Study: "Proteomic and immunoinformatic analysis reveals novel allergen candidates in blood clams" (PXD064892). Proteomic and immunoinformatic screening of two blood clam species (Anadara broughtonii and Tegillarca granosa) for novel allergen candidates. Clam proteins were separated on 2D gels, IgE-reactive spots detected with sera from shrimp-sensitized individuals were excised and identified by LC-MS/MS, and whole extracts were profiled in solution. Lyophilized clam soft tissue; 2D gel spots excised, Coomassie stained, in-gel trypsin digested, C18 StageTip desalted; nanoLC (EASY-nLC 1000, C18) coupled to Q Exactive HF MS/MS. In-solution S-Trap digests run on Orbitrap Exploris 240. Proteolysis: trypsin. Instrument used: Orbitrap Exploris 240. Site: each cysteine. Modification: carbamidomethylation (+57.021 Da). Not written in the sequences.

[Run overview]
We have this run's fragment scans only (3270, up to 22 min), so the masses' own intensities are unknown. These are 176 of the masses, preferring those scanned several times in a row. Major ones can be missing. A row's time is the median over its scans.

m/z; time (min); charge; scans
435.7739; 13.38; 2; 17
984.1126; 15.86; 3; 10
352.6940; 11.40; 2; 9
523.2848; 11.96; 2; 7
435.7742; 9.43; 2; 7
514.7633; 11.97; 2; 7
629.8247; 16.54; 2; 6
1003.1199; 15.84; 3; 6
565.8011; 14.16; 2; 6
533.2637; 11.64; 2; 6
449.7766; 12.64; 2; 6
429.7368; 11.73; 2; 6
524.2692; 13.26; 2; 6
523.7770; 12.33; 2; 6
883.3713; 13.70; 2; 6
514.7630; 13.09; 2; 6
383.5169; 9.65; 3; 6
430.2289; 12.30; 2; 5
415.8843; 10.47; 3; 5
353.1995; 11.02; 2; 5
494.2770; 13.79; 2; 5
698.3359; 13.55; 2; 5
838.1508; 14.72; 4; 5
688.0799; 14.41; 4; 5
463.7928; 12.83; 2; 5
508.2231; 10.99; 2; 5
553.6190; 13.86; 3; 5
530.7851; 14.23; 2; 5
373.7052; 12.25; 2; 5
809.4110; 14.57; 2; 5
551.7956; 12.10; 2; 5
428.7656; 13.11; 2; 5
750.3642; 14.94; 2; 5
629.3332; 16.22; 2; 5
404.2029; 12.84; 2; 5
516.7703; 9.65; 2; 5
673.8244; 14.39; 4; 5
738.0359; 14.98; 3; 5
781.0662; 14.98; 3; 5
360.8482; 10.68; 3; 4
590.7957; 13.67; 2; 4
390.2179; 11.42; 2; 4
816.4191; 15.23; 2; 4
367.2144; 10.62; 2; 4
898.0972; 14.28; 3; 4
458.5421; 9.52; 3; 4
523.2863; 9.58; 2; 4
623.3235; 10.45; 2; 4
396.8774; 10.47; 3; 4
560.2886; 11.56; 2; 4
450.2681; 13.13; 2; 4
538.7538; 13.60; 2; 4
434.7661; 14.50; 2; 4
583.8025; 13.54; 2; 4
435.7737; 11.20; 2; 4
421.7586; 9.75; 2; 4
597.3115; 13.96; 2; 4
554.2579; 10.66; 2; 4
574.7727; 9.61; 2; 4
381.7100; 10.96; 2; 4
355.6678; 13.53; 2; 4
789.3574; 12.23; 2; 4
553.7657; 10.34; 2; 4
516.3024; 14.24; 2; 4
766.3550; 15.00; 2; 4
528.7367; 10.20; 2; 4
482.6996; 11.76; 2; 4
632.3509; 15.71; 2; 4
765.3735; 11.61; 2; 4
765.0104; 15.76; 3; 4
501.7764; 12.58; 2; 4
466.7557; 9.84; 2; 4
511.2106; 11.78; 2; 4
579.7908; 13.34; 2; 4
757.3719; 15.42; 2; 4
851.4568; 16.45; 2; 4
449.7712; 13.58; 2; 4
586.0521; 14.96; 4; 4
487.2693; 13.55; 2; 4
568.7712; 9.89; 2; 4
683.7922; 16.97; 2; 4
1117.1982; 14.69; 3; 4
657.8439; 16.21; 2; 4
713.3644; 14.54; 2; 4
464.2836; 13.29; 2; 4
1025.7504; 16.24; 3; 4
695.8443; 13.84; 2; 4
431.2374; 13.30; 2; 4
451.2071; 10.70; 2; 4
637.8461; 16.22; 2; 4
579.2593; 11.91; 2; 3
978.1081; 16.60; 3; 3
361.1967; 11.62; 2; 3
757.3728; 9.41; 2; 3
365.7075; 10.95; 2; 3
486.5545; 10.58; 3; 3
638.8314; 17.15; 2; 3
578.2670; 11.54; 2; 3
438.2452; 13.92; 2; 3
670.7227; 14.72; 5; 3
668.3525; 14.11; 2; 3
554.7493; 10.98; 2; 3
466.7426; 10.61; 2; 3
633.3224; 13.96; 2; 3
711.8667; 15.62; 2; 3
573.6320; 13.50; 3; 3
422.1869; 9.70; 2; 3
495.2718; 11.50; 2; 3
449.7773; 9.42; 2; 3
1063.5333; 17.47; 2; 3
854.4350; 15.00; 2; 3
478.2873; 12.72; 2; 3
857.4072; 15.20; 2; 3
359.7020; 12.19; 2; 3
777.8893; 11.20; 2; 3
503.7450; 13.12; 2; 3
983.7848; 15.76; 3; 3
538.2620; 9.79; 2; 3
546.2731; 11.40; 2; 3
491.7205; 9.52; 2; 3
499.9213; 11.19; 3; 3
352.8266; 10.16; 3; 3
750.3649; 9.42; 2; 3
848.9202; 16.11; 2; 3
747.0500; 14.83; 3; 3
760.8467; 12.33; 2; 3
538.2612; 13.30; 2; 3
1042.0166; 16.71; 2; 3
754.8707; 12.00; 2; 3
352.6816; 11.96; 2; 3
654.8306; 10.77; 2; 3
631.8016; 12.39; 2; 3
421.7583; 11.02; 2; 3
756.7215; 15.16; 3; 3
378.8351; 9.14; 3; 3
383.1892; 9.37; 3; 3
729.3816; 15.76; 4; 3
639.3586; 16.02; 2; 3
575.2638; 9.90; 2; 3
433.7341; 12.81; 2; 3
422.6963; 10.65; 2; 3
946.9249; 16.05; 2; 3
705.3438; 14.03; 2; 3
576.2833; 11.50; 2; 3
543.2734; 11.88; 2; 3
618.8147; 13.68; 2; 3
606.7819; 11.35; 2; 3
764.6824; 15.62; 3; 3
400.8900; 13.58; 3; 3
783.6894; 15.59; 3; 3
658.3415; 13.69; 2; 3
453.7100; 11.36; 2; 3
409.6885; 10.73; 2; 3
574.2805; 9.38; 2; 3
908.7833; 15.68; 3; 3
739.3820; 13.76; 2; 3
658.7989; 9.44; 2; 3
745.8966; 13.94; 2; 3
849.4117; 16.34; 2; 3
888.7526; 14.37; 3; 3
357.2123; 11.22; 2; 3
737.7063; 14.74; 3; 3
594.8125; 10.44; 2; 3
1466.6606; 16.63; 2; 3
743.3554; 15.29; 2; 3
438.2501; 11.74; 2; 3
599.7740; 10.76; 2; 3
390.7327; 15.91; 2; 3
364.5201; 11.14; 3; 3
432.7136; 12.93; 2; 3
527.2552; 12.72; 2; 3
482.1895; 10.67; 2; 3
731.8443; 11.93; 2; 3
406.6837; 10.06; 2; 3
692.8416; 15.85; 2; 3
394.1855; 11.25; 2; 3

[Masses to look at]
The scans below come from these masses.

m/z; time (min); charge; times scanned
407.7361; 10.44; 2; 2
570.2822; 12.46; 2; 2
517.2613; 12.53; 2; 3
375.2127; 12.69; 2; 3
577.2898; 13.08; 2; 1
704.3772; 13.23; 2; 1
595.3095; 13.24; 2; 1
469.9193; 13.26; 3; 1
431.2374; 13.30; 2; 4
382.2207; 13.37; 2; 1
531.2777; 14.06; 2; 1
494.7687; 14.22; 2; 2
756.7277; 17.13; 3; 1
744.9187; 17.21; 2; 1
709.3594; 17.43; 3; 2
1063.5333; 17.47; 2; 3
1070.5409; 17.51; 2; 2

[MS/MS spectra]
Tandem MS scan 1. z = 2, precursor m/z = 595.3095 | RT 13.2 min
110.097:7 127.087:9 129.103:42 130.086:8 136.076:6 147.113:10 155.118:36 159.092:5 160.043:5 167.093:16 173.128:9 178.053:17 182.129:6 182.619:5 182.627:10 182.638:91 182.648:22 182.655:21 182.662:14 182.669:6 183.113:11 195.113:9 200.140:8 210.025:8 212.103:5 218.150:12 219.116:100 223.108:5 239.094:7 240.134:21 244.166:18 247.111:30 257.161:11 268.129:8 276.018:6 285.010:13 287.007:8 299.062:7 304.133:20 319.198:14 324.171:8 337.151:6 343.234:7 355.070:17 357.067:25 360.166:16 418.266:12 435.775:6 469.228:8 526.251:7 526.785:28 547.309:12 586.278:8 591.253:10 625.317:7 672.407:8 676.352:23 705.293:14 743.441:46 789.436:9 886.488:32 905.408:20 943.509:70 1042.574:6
Annotated peaks: y1-H2O (129.103), y1-NH3 (130.086), y1 (147.113), b2-CH4SO (183.113), a2 (219.116), b3-CH4SO (240.134), b2 (247.111), b3 (304.133), y6 (676.352), y7 (789.436), y8 (886.488), y9 (943.509), y10 (1042.574)
Best candidate: M[Oxidation]VGPISDVVEK - 0.99

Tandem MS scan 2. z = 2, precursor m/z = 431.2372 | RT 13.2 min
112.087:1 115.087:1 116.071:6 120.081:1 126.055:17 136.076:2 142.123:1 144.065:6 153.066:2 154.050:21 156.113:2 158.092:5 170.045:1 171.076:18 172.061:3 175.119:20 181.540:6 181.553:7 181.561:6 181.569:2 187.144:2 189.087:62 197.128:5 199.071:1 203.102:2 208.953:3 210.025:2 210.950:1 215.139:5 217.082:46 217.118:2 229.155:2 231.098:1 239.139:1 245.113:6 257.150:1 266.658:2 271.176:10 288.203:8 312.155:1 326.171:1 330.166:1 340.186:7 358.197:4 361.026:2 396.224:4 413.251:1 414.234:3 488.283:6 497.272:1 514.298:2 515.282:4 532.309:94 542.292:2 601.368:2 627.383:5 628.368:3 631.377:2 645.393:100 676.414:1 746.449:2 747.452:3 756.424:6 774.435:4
Annotated peaks: imm R-NH3 (112.087), y1-NH3 (158.092), y1 (175.119), internal IT-CO (187.144), a2 (189.087), internal IT-H2O (197.128), b2-H2O (199.071), internal IT (215.139), b2 (217.082), internal TE[Methyl]-CO (217.118), internal E[Methyl]L-CO (229.155), internal E[Methyl]L-H2O (239.139), internal TE[Methyl] (245.113), internal E[Methyl]L (257.150), y4^2 (266.658), y2-NH3 (271.176), y2 (288.203), b3-H2O (312.155), b3 (330.166), internal ITE[Methyl]-H2O (340.186), internal ITE[Methyl] (358.197), y3-H2O (413.251), y3-NH3 (414.234), y4-H2O (514.298), y4-NH3 (515.282), y4 (532.309), y5-H2O (627.383), y5-NH3 (628.368), y5 (645.393), y6-H2O (756.424), y6 (774.435)
Best candidate: SEITE[Methyl]LR - 0.90

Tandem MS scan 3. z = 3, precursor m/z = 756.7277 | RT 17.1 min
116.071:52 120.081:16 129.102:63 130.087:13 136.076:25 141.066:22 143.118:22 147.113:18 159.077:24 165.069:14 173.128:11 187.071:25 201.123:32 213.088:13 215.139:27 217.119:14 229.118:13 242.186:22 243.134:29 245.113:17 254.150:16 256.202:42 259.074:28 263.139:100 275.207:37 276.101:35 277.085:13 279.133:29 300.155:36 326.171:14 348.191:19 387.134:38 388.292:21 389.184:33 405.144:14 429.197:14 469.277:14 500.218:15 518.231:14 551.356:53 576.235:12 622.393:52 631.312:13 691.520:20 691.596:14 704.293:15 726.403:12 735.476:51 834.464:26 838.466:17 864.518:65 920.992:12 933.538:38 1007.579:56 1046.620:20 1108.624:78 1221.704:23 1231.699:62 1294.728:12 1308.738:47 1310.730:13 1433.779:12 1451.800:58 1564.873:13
Annotated peaks: y1-H2O (129.102), y1-NH3 (130.087), imm Y (136.076), y1 (147.113), a2 (159.077), internal SL-CO (173.128), b2 (187.071), internal SL (201.123), internal LT (215.139), internal TE[Methyl]-CO (217.119), internal DL (229.118), internal LK (242.186), internal LE (243.134), internal TE[Methyl] (245.113), internal EM[Oxidation]-H2O (259.074), y2 (275.207), internal M[Oxidation]Q (276.101), internal EM[Oxidation] (277.085), b3 (300.155), internal LAY (348.191), internal EM[Oxidation]Q-H2O (387.134), y3 (388.292), internal M[Oxidation]QI (389.184), internal EM[Oxidation]Q (405.144), b4 (429.197), internal LEM[Oxidation]Q (518.231), y4 (551.356), b5 (576.235), y5 (622.393), b6 (704.293), y12^2 (726.403), y6 (735.476), y14-NH3^2 (838.466), y7 (864.518), y8 (1007.579), y9 (1108.624), y10 (1221.704), y11 (1308.738), y12-H2O (1433.779), y12 (1451.800), y13 (1564.873)
Best candidate: ADLEM[Oxidation]QIE[Methyl]SLTE[Methyl]ELAYLKK - 0.85

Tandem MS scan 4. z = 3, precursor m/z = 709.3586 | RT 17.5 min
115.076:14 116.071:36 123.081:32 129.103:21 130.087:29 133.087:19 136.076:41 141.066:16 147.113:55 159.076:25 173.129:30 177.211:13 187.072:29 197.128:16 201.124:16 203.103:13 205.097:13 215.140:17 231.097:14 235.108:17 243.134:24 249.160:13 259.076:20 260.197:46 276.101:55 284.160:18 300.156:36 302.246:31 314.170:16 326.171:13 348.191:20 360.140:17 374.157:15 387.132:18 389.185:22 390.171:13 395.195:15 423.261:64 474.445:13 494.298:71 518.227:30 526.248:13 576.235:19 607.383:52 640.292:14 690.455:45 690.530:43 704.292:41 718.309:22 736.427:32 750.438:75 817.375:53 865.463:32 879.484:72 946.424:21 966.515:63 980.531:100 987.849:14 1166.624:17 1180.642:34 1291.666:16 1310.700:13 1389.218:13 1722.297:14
Against scan 3, the neutral mass is about 142.11 Da lighter. Shared peaks include scan 3's b2, b3, b5, b6 and y1.
Annotated peaks: y1-H2O (129.103), y1-NH3 (130.087), imm Y (136.076), y1 (147.113), a2 (159.076), internal SL-CO (173.129), b2 (187.072), internal LT-H2O (197.128), internal SL (201.124), internal TE-CO (203.103), internal LT (215.140), internal TE (231.097), internal AY (235.108), internal LE (243.134), y2 (260.197), internal M[Oxidation]Q (276.101), b3 (300.156), internal LAY (348.191), internal TEE[Methyl] (374.157), internal M[Oxidation]QI (389.185), internal LEM[Oxidation] (390.171), y3 (423.261), y4 (494.298), internal LEM[Oxidation]Q (518.227), b5 (576.235), y5 (607.383), b6-CH4SO (640.292), b6 (704.292), y6 (750.438), b7 (817.375), y7 (879.484), b8 (946.424), y8 (980.531), y10 (1180.642)
Best candidate: ADLEM[Oxidation]QIESLTEE[Methyl]LAYLK - 0.55 / ADLEM[Oxidation]QIESLTE[Methyl]ELAYLK - 0.30
Same sequence; the site is what is uncertain.

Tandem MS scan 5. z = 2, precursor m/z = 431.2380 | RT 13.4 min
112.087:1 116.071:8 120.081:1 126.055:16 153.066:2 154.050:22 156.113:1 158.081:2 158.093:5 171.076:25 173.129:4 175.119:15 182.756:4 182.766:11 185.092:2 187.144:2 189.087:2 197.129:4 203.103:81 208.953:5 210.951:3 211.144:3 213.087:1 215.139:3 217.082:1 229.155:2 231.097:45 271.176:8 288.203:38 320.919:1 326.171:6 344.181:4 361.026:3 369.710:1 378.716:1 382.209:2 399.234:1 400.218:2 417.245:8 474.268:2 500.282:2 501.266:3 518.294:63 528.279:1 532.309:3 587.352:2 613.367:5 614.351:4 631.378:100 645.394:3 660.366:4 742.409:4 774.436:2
Annotated peaks: imm R-NH3 (112.087), y1-NH3 (158.093), y1 (175.119), internal IT-CO (187.144), internal IT-H2O (197.129), a2 (203.103), b2-H2O (213.087), internal IT (215.139), b2 (231.097), y2-NH3 (271.176), y2 (288.203), b3-H2O (326.171), b3 (344.181), y3-H2O (399.234), y3-NH3 (400.218), y3 (417.245), y4-H2O (500.282), y4-NH3 (501.266), y4 (518.294), y5-H2O (613.367), y5-NH3 (614.351), y5 (631.378), y6-H2O (742.409)
Best candidate: TEITELR - 0.80 / SE[Methyl]ITELR - 0.05
More than one peptide fits the precursor and some of the fragments.

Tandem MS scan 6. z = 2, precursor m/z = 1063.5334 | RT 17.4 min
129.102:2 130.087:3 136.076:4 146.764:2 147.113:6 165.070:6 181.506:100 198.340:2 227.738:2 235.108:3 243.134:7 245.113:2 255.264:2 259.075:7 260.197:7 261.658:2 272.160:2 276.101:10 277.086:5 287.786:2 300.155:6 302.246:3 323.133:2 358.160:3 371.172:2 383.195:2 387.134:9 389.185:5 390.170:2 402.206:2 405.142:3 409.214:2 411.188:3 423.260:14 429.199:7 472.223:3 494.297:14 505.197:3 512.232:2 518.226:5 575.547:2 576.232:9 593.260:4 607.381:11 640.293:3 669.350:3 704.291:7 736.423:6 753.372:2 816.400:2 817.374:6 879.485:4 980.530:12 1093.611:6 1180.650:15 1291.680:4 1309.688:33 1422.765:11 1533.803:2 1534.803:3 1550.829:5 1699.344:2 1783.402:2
Against scan 3, the neutral mass is about 142.11 Da lighter. Recurring here: that scan's b3, b4, b5, b6 and y1. Shifted by that mass: scan 3's y12 to 1309.688 (y11 here), y13 to 1422.765 (y12 here).
Annotated peaks: y1-H2O (129.102), y1-NH3 (130.087), imm Y (136.076), y1 (147.113), internal AY (235.108), internal LE (243.134), internal TE[Methyl] (245.113), internal EM[Oxidation]-H2O (259.075), y2 (260.197), a3 (272.160), internal M[Oxidation]Q (276.101), internal EM[Oxidation] (277.086), b3 (300.155), internal DLE (358.160), internal EM[Oxidation]Q-H2O (387.134), internal M[Oxidation]QI (389.185), internal LEM[Oxidation] (390.170), internal EM[Oxidation]Q (405.142), b4-H2O (411.188), y3 (423.260), b4 (429.199), y4 (494.297), internal DLEM[Oxidation] (505.197), b5-CH4SO (512.232), internal LEM[Oxidation]Q (518.226), b5 (576.232), y5 (607.381), b6-CH4SO (640.293), b6 (704.291), y6 (736.423), b7 (817.374), y7 (879.485), y8 (980.530), y9 (1093.611), y10 (1180.650), y11-H2O (1291.680), y11 (1309.688), y12 (1422.765), y13-NH3 (1533.803), y13-NH3 isotope (1534.803), y13 (1550.829)
Best candidate: ADLEM[Oxidation]QIESLTE[Methyl]ELAYLK - 0.85

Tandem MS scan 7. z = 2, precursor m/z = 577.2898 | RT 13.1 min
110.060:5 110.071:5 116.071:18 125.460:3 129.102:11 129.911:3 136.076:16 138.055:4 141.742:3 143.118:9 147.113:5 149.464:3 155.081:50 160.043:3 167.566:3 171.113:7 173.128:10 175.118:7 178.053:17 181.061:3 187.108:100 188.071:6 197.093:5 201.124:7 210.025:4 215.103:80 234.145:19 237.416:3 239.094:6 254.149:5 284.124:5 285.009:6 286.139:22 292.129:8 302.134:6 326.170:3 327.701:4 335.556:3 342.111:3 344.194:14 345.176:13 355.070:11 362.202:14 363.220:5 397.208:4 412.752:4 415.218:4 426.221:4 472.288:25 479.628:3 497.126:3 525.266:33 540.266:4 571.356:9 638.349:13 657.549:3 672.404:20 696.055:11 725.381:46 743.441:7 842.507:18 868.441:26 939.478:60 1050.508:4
Annotated peaks: y1-H2O (129.102), imm Y (136.076), y1 (147.113), internal SL-CO (173.128), a2 (187.108), b2-H2O (197.093), internal SL (201.124), b2 (215.103), y2 (234.145), internal AE[Methyl]S-H2O (284.124), b3 (286.139), internal YQ (292.129), internal AE[Methyl]S (302.134), y3-H2O (344.194), y3-NH3 (345.176), y3 (362.202), internal AE[Methyl]SL (415.218), y4 (525.266), y5 (638.349), y6 (725.381), y7 (868.441), y8 (939.478)
Best candidate: AE[Methyl]AE[Methyl]SLYQSK - 0.80

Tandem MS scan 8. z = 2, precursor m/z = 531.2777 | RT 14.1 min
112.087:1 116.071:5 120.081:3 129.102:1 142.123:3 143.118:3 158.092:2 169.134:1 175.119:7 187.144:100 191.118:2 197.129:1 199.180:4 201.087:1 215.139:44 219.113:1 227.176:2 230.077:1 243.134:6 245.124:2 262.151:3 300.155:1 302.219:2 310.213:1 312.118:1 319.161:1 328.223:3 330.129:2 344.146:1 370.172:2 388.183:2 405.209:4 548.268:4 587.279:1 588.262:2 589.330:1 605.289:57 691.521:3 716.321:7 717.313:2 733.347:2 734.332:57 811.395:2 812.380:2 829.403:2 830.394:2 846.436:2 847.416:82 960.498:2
Annotated peaks: imm R-NH3 (112.087), y1-NH3 (158.092), y1 (175.119), a2 (187.144), b2-H2O (197.129), internal LL-CO (199.180), internal GE[Methyl] (201.087), b2 (215.139), internal LL (227.176), internal LE (243.134), y2-NH3 (245.124), y2 (262.151), internal LEG (300.155), b3-H2O (310.213), internal EGE[Methyl]-H2O (312.118), b3 (328.223), internal EGE[Methyl] (330.129), internal GE[Methyl]E[Methyl] (344.146), y3-NH3 (388.183), y3 (405.209), y4 (548.268), y5-H2O (587.279), y5-NH3 (588.262), y5 (605.289), y6-H2O (716.321), y6 (734.332), y7-H2O (829.403), y7-NH3 (830.394), y7 (847.416), y8 (960.498)
Best candidate: TLLEGE[Methyl]E[Methyl]SR - 0.90

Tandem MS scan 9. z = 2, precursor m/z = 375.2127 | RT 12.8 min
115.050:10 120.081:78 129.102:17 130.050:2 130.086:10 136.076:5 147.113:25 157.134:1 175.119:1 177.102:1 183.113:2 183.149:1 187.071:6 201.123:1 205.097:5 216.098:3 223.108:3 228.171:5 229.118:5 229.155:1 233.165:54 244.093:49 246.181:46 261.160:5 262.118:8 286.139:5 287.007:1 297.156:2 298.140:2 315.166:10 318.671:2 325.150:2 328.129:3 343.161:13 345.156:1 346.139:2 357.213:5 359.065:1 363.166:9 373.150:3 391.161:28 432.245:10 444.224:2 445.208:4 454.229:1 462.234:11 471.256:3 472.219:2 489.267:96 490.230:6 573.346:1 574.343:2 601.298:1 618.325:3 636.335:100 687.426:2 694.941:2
Annotated peaks: internal GG (115.050), imm F (120.081), y1-H2O (129.102), y1-NH3 (130.086), y1 (147.113), internal FG-CO (177.102), internal GE (187.071), internal EV-CO (201.123), internal FG (205.097), y2-H2O (228.171), internal EV (229.118), y2-NH3 (229.155), a2 (233.165), internal GGE (244.093), y2 (246.181), b2 (261.160), internal FGG (262.118), internal GEV (286.139), y6^2 (318.671), internal GGEV (343.161), y3-H2O (357.213), internal FGGE (391.161), y4 (432.245), y5-H2O (471.256), y5 (489.267), y6-H2O (618.325), y6 (636.335)
Best candidate: IFGGEVK - 0.99

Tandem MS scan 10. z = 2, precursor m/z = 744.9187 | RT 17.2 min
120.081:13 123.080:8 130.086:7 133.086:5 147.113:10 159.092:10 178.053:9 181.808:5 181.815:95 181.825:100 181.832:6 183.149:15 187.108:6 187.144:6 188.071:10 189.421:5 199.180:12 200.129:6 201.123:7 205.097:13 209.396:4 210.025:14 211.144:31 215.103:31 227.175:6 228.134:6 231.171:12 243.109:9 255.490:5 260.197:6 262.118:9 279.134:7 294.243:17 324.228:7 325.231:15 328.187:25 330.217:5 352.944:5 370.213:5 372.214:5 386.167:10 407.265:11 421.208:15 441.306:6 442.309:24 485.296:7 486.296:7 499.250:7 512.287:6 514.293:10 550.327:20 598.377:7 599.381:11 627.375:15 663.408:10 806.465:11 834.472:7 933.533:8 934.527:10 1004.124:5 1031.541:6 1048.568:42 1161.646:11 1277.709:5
Annotated peaks: imm F (120.081), y1-NH3 (130.086), y1 (147.113), a2 (187.108), b2 (215.103), y2 (260.197), b3 (328.187), internal NQE[Methyl] (386.167), y3 (407.265), internal LNQE[Methyl] (499.250), y4 (550.327), y5 (663.408), y6 (806.465), y7 (934.527), y8-NH3 (1031.541), y8 (1048.568), y9 (1161.646)
Best candidate: VDLLNQE[Methyl]IE[Methyl]FLK - 0.90

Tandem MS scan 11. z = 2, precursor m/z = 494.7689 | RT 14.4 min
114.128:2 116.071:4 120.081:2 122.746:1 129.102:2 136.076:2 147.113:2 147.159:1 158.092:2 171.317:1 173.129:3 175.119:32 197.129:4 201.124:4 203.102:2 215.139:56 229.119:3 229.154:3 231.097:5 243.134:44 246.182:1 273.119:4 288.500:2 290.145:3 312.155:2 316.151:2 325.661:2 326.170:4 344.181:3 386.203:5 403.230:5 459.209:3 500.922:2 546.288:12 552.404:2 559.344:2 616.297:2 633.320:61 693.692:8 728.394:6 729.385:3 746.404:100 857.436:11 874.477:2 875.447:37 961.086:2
Annotated peaks: y1-NH3 (158.092), internal IS-CO (173.129), y1 (175.119), internal IS (201.124), a2 (215.139), b2 (243.134), internal EISQ[Deamidated] (459.209), y4 (546.288), y5-NH3 (616.297), y5 (633.320), y6-H2O (728.394), y6 (746.404), y7-H2O (857.436), y7 (875.447)
Best candidate: IEISQ[Deamidated]LER - 0.95

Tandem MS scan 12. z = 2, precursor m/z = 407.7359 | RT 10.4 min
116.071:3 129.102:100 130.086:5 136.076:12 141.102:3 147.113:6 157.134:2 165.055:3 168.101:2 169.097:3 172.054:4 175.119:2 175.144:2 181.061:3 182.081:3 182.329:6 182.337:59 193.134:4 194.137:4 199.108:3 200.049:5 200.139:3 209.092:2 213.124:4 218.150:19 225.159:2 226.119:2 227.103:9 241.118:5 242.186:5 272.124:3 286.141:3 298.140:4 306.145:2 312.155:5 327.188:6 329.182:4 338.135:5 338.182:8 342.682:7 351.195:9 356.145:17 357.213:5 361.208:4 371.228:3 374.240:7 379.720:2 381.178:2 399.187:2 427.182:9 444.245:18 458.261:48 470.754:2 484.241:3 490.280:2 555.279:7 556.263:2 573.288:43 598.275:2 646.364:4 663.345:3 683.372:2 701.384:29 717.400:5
Annotated peaks: y1-H2O (129.102), y1-NH3 (130.086), y1 (147.113), y2-H2O (200.139), y2 (218.150), b2-NH3 (225.159), b2 (242.186), internal PE[Methyl]A (312.155), internal DPE[Methyl]-H2O (338.135), y6-NH3^2 (342.682), y6^2 (351.195), internal DPE[Methyl] (356.145), b3 (357.213), y3 (361.208), internal DPE[Methyl]A (427.182), y4 (458.261), internal KDPE[Methyl] (484.241), y5-H2O (555.279), y5-NH3 (556.263), y5 (573.288), y6-H2O (683.372), y6 (701.384)
Best candidate: IKDPE[Methyl]AK - 0.85

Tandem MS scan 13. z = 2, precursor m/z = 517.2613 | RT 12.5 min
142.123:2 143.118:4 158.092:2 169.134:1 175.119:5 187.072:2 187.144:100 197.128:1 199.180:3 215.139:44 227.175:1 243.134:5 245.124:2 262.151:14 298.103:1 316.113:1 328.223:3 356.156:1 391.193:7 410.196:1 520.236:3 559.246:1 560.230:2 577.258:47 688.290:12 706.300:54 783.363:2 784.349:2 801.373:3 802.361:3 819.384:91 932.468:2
Relative to scan 8, the neutral mass is about 28.03 Da lighter. Shared peaks include that scan's b2, b3, y1 and y2. Moved by the same mass: scan 8's y4 to 520.236, y5 to 577.258, y6 to 706.300, y7 to 819.384, y8 to 932.468.
Annotated peaks: y1-NH3 (158.092), y1 (175.119), internal EG (187.072), a2 (187.144), b2-H2O (197.128), internal LL-CO (199.180), b2 (215.139), internal LL (227.175), internal LE (243.134), y2-NH3 (245.124), y2 (262.151), internal EGE-H2O (298.103), internal EGE (316.113), b3 (328.223), y3 (391.193), y7^2 (410.196), y4 (520.236), y5-H2O (559.246), y5-NH3 (560.230), y5 (577.258), y6-H2O (688.290), y6 (706.300), y7-H2O (801.373), y7-NH3 (802.361), y7 (819.384), y8 (932.468)
Best candidate: TLLEGEESR - 0.99

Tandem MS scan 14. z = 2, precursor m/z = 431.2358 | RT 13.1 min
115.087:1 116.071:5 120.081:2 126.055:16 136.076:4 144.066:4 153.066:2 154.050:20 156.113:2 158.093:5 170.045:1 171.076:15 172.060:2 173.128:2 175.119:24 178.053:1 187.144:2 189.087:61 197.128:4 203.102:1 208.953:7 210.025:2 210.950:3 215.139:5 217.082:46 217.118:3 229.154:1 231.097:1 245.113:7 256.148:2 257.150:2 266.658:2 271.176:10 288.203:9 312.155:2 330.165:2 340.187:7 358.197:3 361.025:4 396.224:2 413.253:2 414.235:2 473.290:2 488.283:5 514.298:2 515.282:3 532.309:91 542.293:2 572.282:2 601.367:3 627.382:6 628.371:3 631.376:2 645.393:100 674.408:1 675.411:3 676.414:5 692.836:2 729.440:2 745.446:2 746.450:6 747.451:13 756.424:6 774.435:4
The same precursor as scan 2 and at about the same time. Shared peaks include scan 2's b2, b3, y1, y2, y4, y4^2, y5 and y6.
Annotated peaks: y1-NH3 (158.093), y1 (175.119), internal IT-CO (187.144), a2 (189.087), internal IT-H2O (197.128), internal IT (215.139), b2 (217.082), internal TE[Methyl]-CO (217.118), internal E[Methyl]L-CO (229.154), internal TE[Methyl] (245.113), internal E[Methyl]L (257.150), y4^2 (266.658), y2-NH3 (271.176), y2 (288.203), b3-H2O (312.155), b3 (330.165), internal ITE[Methyl]-H2O (340.187), internal ITE[Methyl] (358.197), y3-H2O (413.253), y3-NH3 (414.235), y4-H2O (514.298), y4-NH3 (515.282), y4 (532.309), y5-H2O (627.382), y5-NH3 (628.371), y5 (645.393), y6-H2O (756.424), y6 (774.435)
Best candidate: SEITE[Methyl]LR - 0.90

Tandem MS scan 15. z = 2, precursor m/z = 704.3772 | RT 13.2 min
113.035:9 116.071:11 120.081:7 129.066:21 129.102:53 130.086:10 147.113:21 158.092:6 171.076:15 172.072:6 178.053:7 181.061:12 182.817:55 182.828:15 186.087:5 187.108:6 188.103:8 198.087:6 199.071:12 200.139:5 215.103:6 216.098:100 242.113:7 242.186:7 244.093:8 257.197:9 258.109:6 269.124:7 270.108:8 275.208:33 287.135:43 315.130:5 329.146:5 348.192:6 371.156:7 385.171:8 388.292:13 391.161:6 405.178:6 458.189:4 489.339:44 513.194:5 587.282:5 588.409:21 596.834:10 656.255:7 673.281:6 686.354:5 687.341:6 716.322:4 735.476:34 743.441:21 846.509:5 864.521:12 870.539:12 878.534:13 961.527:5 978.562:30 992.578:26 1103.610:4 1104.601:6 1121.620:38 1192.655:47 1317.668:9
Annotated peaks: imm F (120.081), y1-H2O (129.102), y1-NH3 (130.086), y1 (147.113), internal NA-CO (158.092), internal NA (186.087), internal AE[Methyl]-CO (187.108), a2 (188.103), b2-H2O (198.087), b2-NH3 (199.071), internal AE[Methyl] (215.103), b2 (216.098), internal IK (242.186), internal NE (244.093), y2-H2O (257.197), internal E[Methyl]N (258.109), b3-H2O (269.124), b3-NH3 (270.108), y2 (275.208), b3 (287.135), internal NAE[Methyl] (329.146), internal FVT (348.192), y3 (388.292), internal NEF (391.161), internal AE[Methyl]NE (458.189), y4 (489.339), y5 (588.409), y10^2 (596.834), b6-NH3 (656.255), b6 (673.281), y6 (735.476), y7-H2O (846.509), y7 (864.521), y8-NH3 (961.527), y8 (978.562), y9-H2O (1103.610), y9-NH3 (1104.601), y9 (1121.620), y10 (1192.655)
Best candidate: TNAE[Methyl]NEFVTIKK - 0.80 / TNAENE[Methyl]FVTIKK - 0.10
Same sequence; the site is what is uncertain.

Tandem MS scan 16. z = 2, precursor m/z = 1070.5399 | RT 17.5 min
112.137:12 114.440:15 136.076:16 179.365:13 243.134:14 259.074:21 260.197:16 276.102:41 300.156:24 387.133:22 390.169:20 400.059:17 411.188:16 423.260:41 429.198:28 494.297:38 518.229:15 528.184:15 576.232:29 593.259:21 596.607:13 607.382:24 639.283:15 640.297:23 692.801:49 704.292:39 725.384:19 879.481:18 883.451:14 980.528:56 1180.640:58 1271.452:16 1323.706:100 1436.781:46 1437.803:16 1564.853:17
Annotated peaks: imm Y (136.076), internal LE (243.134), y2 (260.197), internal M[Oxidation]Q (276.102), b3 (300.156), internal LEM[Oxidation] (390.169), b4-H2O (411.188), y3 (423.260), b4 (429.198), y4 (494.297), internal LEM[Oxidation]Q (518.229), b5 (576.232), y5 (607.382), b6-CH4SO (640.297), b6 (704.292), y7 (879.481), y8 (980.528), y10 (1180.640), y11 (1323.706), y12 (1436.781), y13 (1564.853)
Best candidate: ADLEM[Oxidation]QIE[Methyl]SLTE[Methyl]ELAYLK - 0.45 / ADLEM[Oxidation]QIE[Methyl]SLTEE[Methyl]LAYLK - 0.45
Same sequence; the site is what is uncertain.

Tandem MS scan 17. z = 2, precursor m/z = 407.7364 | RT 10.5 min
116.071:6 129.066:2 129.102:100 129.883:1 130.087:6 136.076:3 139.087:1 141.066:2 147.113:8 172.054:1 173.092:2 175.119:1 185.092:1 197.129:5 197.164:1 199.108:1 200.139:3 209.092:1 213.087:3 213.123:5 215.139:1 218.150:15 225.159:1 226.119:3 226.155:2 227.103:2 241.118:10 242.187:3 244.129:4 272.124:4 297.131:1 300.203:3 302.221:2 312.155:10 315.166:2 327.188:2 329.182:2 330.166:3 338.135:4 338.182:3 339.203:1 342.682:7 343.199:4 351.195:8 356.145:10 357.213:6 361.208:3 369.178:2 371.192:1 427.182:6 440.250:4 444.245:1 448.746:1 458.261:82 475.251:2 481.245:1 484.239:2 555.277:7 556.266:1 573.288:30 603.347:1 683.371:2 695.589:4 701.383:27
The same precursor as scan 12 and at about the same time. Shared peaks include scan 12's b3, y1, y2, y3, y4, y5, y6 and y6^2.
Annotated peaks: y1-H2O (129.102), y1-NH3 (130.087), y1 (147.113), internal DP-CO (185.092), y2-H2O (200.139), internal DP (213.087), internal PE[Methyl]-CO (213.123), y2 (218.150), b2-NH3 (225.159), internal PE[Methyl] (241.118), b2 (242.187), internal KD (244.129), internal PE[Methyl]A (312.155), internal DPE[Methyl]-H2O (338.135), b3-H2O (339.203), y6-NH3^2 (342.682), y3-H2O (343.199), y6^2 (351.195), internal DPE[Methyl] (356.145), b3 (357.213), y3 (361.208), internal DPE[Methyl]A (427.182), y4-H2O (440.250), y4 (458.261), internal KDPE[Methyl] (484.239), y5-H2O (555.277), y5-NH3 (556.266), y5 (573.288), y6-H2O (683.371), y6 (701.383)
Best candidate: IKDPE[Methyl]AK - 0.90

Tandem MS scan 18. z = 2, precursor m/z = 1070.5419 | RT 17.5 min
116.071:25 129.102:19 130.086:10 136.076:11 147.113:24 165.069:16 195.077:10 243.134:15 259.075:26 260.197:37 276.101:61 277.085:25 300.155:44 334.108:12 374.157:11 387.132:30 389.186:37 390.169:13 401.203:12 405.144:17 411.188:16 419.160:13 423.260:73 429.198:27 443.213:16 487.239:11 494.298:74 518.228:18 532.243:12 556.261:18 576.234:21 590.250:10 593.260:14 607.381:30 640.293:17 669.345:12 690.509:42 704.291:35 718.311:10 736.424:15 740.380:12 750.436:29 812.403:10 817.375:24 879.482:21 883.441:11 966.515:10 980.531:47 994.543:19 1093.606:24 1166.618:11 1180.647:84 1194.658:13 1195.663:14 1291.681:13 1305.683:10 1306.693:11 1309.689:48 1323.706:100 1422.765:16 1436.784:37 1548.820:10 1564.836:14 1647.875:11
Relative to scan 6, this peptide measures about 14.02 Da heavier. Recurring here: that scan's y3, y4, y5, y6, y7, y8, y9 and y10. Shifted by that mass: that scan's y11 to 1323.706, y12 to 1436.784, y13 to 1564.836.
Annotated peaks: y1-H2O (129.102), y1-NH3 (130.086), imm Y (136.076), y1 (147.113), internal LE (243.134), internal EM[Oxidation]-H2O (259.075), y2 (260.197), internal M[Oxidation]Q (276.101), internal EM[Oxidation] (277.085), b3 (300.155), internal TE[Methyl]E (374.157), internal EM[Oxidation]Q-H2O (387.132), internal M[Oxidation]QI (389.186), internal LEM[Oxidation] (390.169), a4 (401.203), internal EM[Oxidation]Q (405.144), b4-H2O (411.188), y3 (423.260), b4 (429.198), internal LTE[Methyl]E (487.239), y4 (494.298), internal LEM[Oxidation]Q (518.228), internal M[Oxidation]QIE[Methyl] (532.243), b5 (576.234), y5 (607.381), b6-CH4SO (640.293), b6 (704.291), y6 (736.424), b7 (817.375), y7 (879.482), y8 (980.531), y9 (1093.606), y10 (1180.647), y11-H2O (1305.683), y11-H2O isotope (1306.693), y11 (1323.706), y12 (1436.784), y13 (1564.836), y14-CH4SO (1647.875)
Best candidate: ADLEM[Oxidation]QIE[Methyl]SLTE[Methyl]ELAYLK - 0.55 / ADLEM[Oxidation]QIE[Methyl]SLTEE[Methyl]LAYLK - 0.35
Same sequence; the site is what is uncertain.

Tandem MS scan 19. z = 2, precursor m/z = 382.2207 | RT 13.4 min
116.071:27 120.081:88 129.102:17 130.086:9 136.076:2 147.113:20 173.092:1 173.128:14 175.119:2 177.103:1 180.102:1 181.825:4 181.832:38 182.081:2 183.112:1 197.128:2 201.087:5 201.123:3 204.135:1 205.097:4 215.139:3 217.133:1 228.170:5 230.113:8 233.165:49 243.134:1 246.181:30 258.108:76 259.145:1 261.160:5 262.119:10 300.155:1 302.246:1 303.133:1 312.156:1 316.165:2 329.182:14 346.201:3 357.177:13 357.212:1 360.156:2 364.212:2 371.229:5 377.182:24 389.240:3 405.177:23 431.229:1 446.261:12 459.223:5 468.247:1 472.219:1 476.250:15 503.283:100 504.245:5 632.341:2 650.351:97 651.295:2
Compared with scan 9, this peptide measures about 14.02 Da heavier. Shared peaks include that scan's b2, y1 and y2. Moved by the same mass: that scan's y4 to 446.261, y5 to 503.283, y6 to 650.351.
Annotated peaks: imm F (120.081), y1-H2O (129.102), y1-NH3 (130.086), y1 (147.113), internal GE[Methyl]-CO (173.092), internal FG-CO (177.103), internal GE[Methyl] (201.087), internal FG (205.097), internal E[Methyl]V-CO (215.139), y2-H2O (228.170), a2 (233.165), internal E[Methyl]V (243.134), y2 (246.181), internal GGE[Methyl] (258.108), b2 (261.160), internal FGG (262.119), internal GE[Methyl]V (300.155), internal GGE[Methyl]V (357.177), y3-H2O (371.229), y3 (389.240), internal FGGE[Methyl] (405.177), y4 (446.261), y5 (503.283), y6-H2O (632.341), y6 (650.351)
Best candidate: IFGGE[Methyl]VK - 0.50 / IFGGEIK - 0.40
More than one peptide fits the precursor and some of the fragments.

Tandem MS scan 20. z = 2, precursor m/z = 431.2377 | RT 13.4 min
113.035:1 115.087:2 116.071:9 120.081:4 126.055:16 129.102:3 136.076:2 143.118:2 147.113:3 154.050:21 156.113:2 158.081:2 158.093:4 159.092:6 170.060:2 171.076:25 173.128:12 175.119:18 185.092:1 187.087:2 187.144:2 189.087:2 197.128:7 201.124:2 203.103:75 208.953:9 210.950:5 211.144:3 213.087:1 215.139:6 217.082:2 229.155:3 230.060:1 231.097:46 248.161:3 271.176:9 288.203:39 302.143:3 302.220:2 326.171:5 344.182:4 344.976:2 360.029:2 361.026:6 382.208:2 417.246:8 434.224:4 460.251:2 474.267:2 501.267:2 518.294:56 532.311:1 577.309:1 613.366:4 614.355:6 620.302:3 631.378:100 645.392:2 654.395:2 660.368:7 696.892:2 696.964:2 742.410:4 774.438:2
Annotated peaks: y1-NH3 (158.093), y1 (175.119), internal IT-CO (187.144), internal IT-H2O (197.128), a2 (203.103), b2-H2O (213.087), internal IT (215.139), b2 (231.097), y2-NH3 (271.176), y2 (288.203), b3-H2O (326.171), b3 (344.182), y3 (417.246), y4-NH3 (501.267), y4 (518.294), y5-H2O (613.366), y5-NH3 (614.355), y5 (631.378), y6-H2O (742.410)
Best candidate: TEITELR - 0.80

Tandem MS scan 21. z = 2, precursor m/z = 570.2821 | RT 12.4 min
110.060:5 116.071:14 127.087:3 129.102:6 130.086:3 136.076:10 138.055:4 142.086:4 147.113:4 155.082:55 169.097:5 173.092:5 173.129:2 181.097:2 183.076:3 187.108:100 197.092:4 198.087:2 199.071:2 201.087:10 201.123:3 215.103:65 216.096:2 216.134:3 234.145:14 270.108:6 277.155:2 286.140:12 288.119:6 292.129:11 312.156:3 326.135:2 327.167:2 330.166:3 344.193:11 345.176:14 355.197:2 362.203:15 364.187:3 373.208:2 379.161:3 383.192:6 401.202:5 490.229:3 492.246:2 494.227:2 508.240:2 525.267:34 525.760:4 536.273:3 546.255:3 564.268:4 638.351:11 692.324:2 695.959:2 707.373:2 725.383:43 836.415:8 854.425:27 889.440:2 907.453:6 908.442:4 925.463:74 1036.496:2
Annotated peaks: y1-H2O (129.102), y1-NH3 (130.086), imm Y (136.076), y1 (147.113), internal AE-CO (173.092), internal SL-CO (173.129), internal AE-H2O (183.076), a2 (187.108), b2-H2O (197.092), internal QS-H2O (198.087), internal AE (201.087), internal SL (201.123), b2 (215.103), internal QS (216.096), y2-H2O (216.134), y2 (234.145), internal AES-H2O (270.108), internal LY (277.155), b3 (286.140), internal AES (288.119), internal YQ (292.129), internal ESL-H2O (312.156), internal ESL (330.166), y3-H2O (344.193), y3-NH3 (345.176), y3 (362.203), internal SLY (364.187), internal YQS (379.161), internal AESL (401.202), internal SLYQ (492.246), y4-NH3 (508.240), y4 (525.267), y9-H2O^2 (525.760), y5 (638.351), y6-H2O (707.373), y6 (725.383), y7-H2O (836.415), y7 (854.425), y8-H2O (907.453), y8-NH3 (908.442), y8 (925.463)
Best candidate: AE[Methyl]AESLYQSK - 0.75

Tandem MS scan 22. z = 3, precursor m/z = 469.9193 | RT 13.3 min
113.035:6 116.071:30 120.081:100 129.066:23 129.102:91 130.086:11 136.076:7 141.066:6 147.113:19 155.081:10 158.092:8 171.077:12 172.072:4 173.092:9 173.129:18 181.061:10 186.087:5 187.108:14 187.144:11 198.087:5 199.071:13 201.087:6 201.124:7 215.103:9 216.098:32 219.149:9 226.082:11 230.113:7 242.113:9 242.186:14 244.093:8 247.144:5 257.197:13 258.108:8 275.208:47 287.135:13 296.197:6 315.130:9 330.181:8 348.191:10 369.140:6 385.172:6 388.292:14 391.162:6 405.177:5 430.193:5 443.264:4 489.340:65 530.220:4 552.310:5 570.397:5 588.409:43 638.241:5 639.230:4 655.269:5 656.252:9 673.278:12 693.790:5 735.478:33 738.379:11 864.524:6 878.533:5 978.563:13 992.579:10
Annotated peaks: imm F (120.081), y1-H2O (129.102), y1-NH3 (130.086), y1 (147.113), internal NA-CO (158.092), internal VT-CO (173.129), internal NA (186.087), internal AE[Methyl]-CO (187.108), b2-H2O (198.087), b2-NH3 (199.071), internal VT (201.124), internal AE[Methyl] (215.103), b2 (216.098), internal FV-CO (219.149), internal NE-H2O (226.082), internal E[Methyl]N-CO (230.113), internal IK (242.186), internal NE (244.093), internal FV (247.144), y2-H2O (257.197), internal E[Methyl]N (258.108), y2 (275.208), b3 (287.135), internal FVT-H2O (330.181), internal FVT (348.191), y3 (388.292), internal NEF (391.162), b4 (430.193), y4 (489.340), y9-H2O^2 (552.310), y5-H2O (570.397), y5 (588.409), b6-H2O (655.269), b6-NH3 (656.252), b6 (673.278), y6 (735.478), y7 (864.524), y8 (978.563)
Best candidate: TNAE[Methyl]NEFVTIKK - 0.55 / TNAENE[Methyl]FVTIKK - 0.30
Same sequence; the site is what is uncertain.

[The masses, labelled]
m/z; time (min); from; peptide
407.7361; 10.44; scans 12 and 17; IKDPE[Methyl]AK
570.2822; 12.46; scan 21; AE[Methyl]AESLYQSK (uncertain)
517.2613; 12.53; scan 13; TLLEGEESR
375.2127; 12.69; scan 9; IFGGEVK
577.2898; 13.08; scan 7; AE[Methyl]AE[Methyl]SLYQSK (uncertain)
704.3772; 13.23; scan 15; TNAE[Methyl]NEFVTIKK (site uncertain)
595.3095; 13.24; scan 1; M[Oxidation]VGPISDVVEK
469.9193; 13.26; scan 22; TNAE[Methyl]NEFVTIKK (site uncertain)
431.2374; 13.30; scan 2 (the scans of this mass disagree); SEITE[Methyl]LR
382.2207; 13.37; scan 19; IFGGE[Methyl]VK (uncertain)
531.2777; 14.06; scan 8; TLLEGE[Methyl]E[Methyl]SR
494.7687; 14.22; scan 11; IEISQ[Deamidated]LER
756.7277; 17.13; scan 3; ADLEM[Oxidation]QIE[Methyl]SLTE[Methyl]ELAYLKK
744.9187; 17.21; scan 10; VDLLNQE[Methyl]IE[Methyl]FLK
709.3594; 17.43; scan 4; ADLEM[Oxidation]QIESLTEE[Methyl]LAYLK (site uncertain)
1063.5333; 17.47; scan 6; ADLEM[Oxidation]QIESLTE[Methyl]ELAYLK
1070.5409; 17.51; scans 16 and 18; ADLEM[Oxidation]QIE[Methyl]SLTE[Methyl]ELAYLK (site uncertain)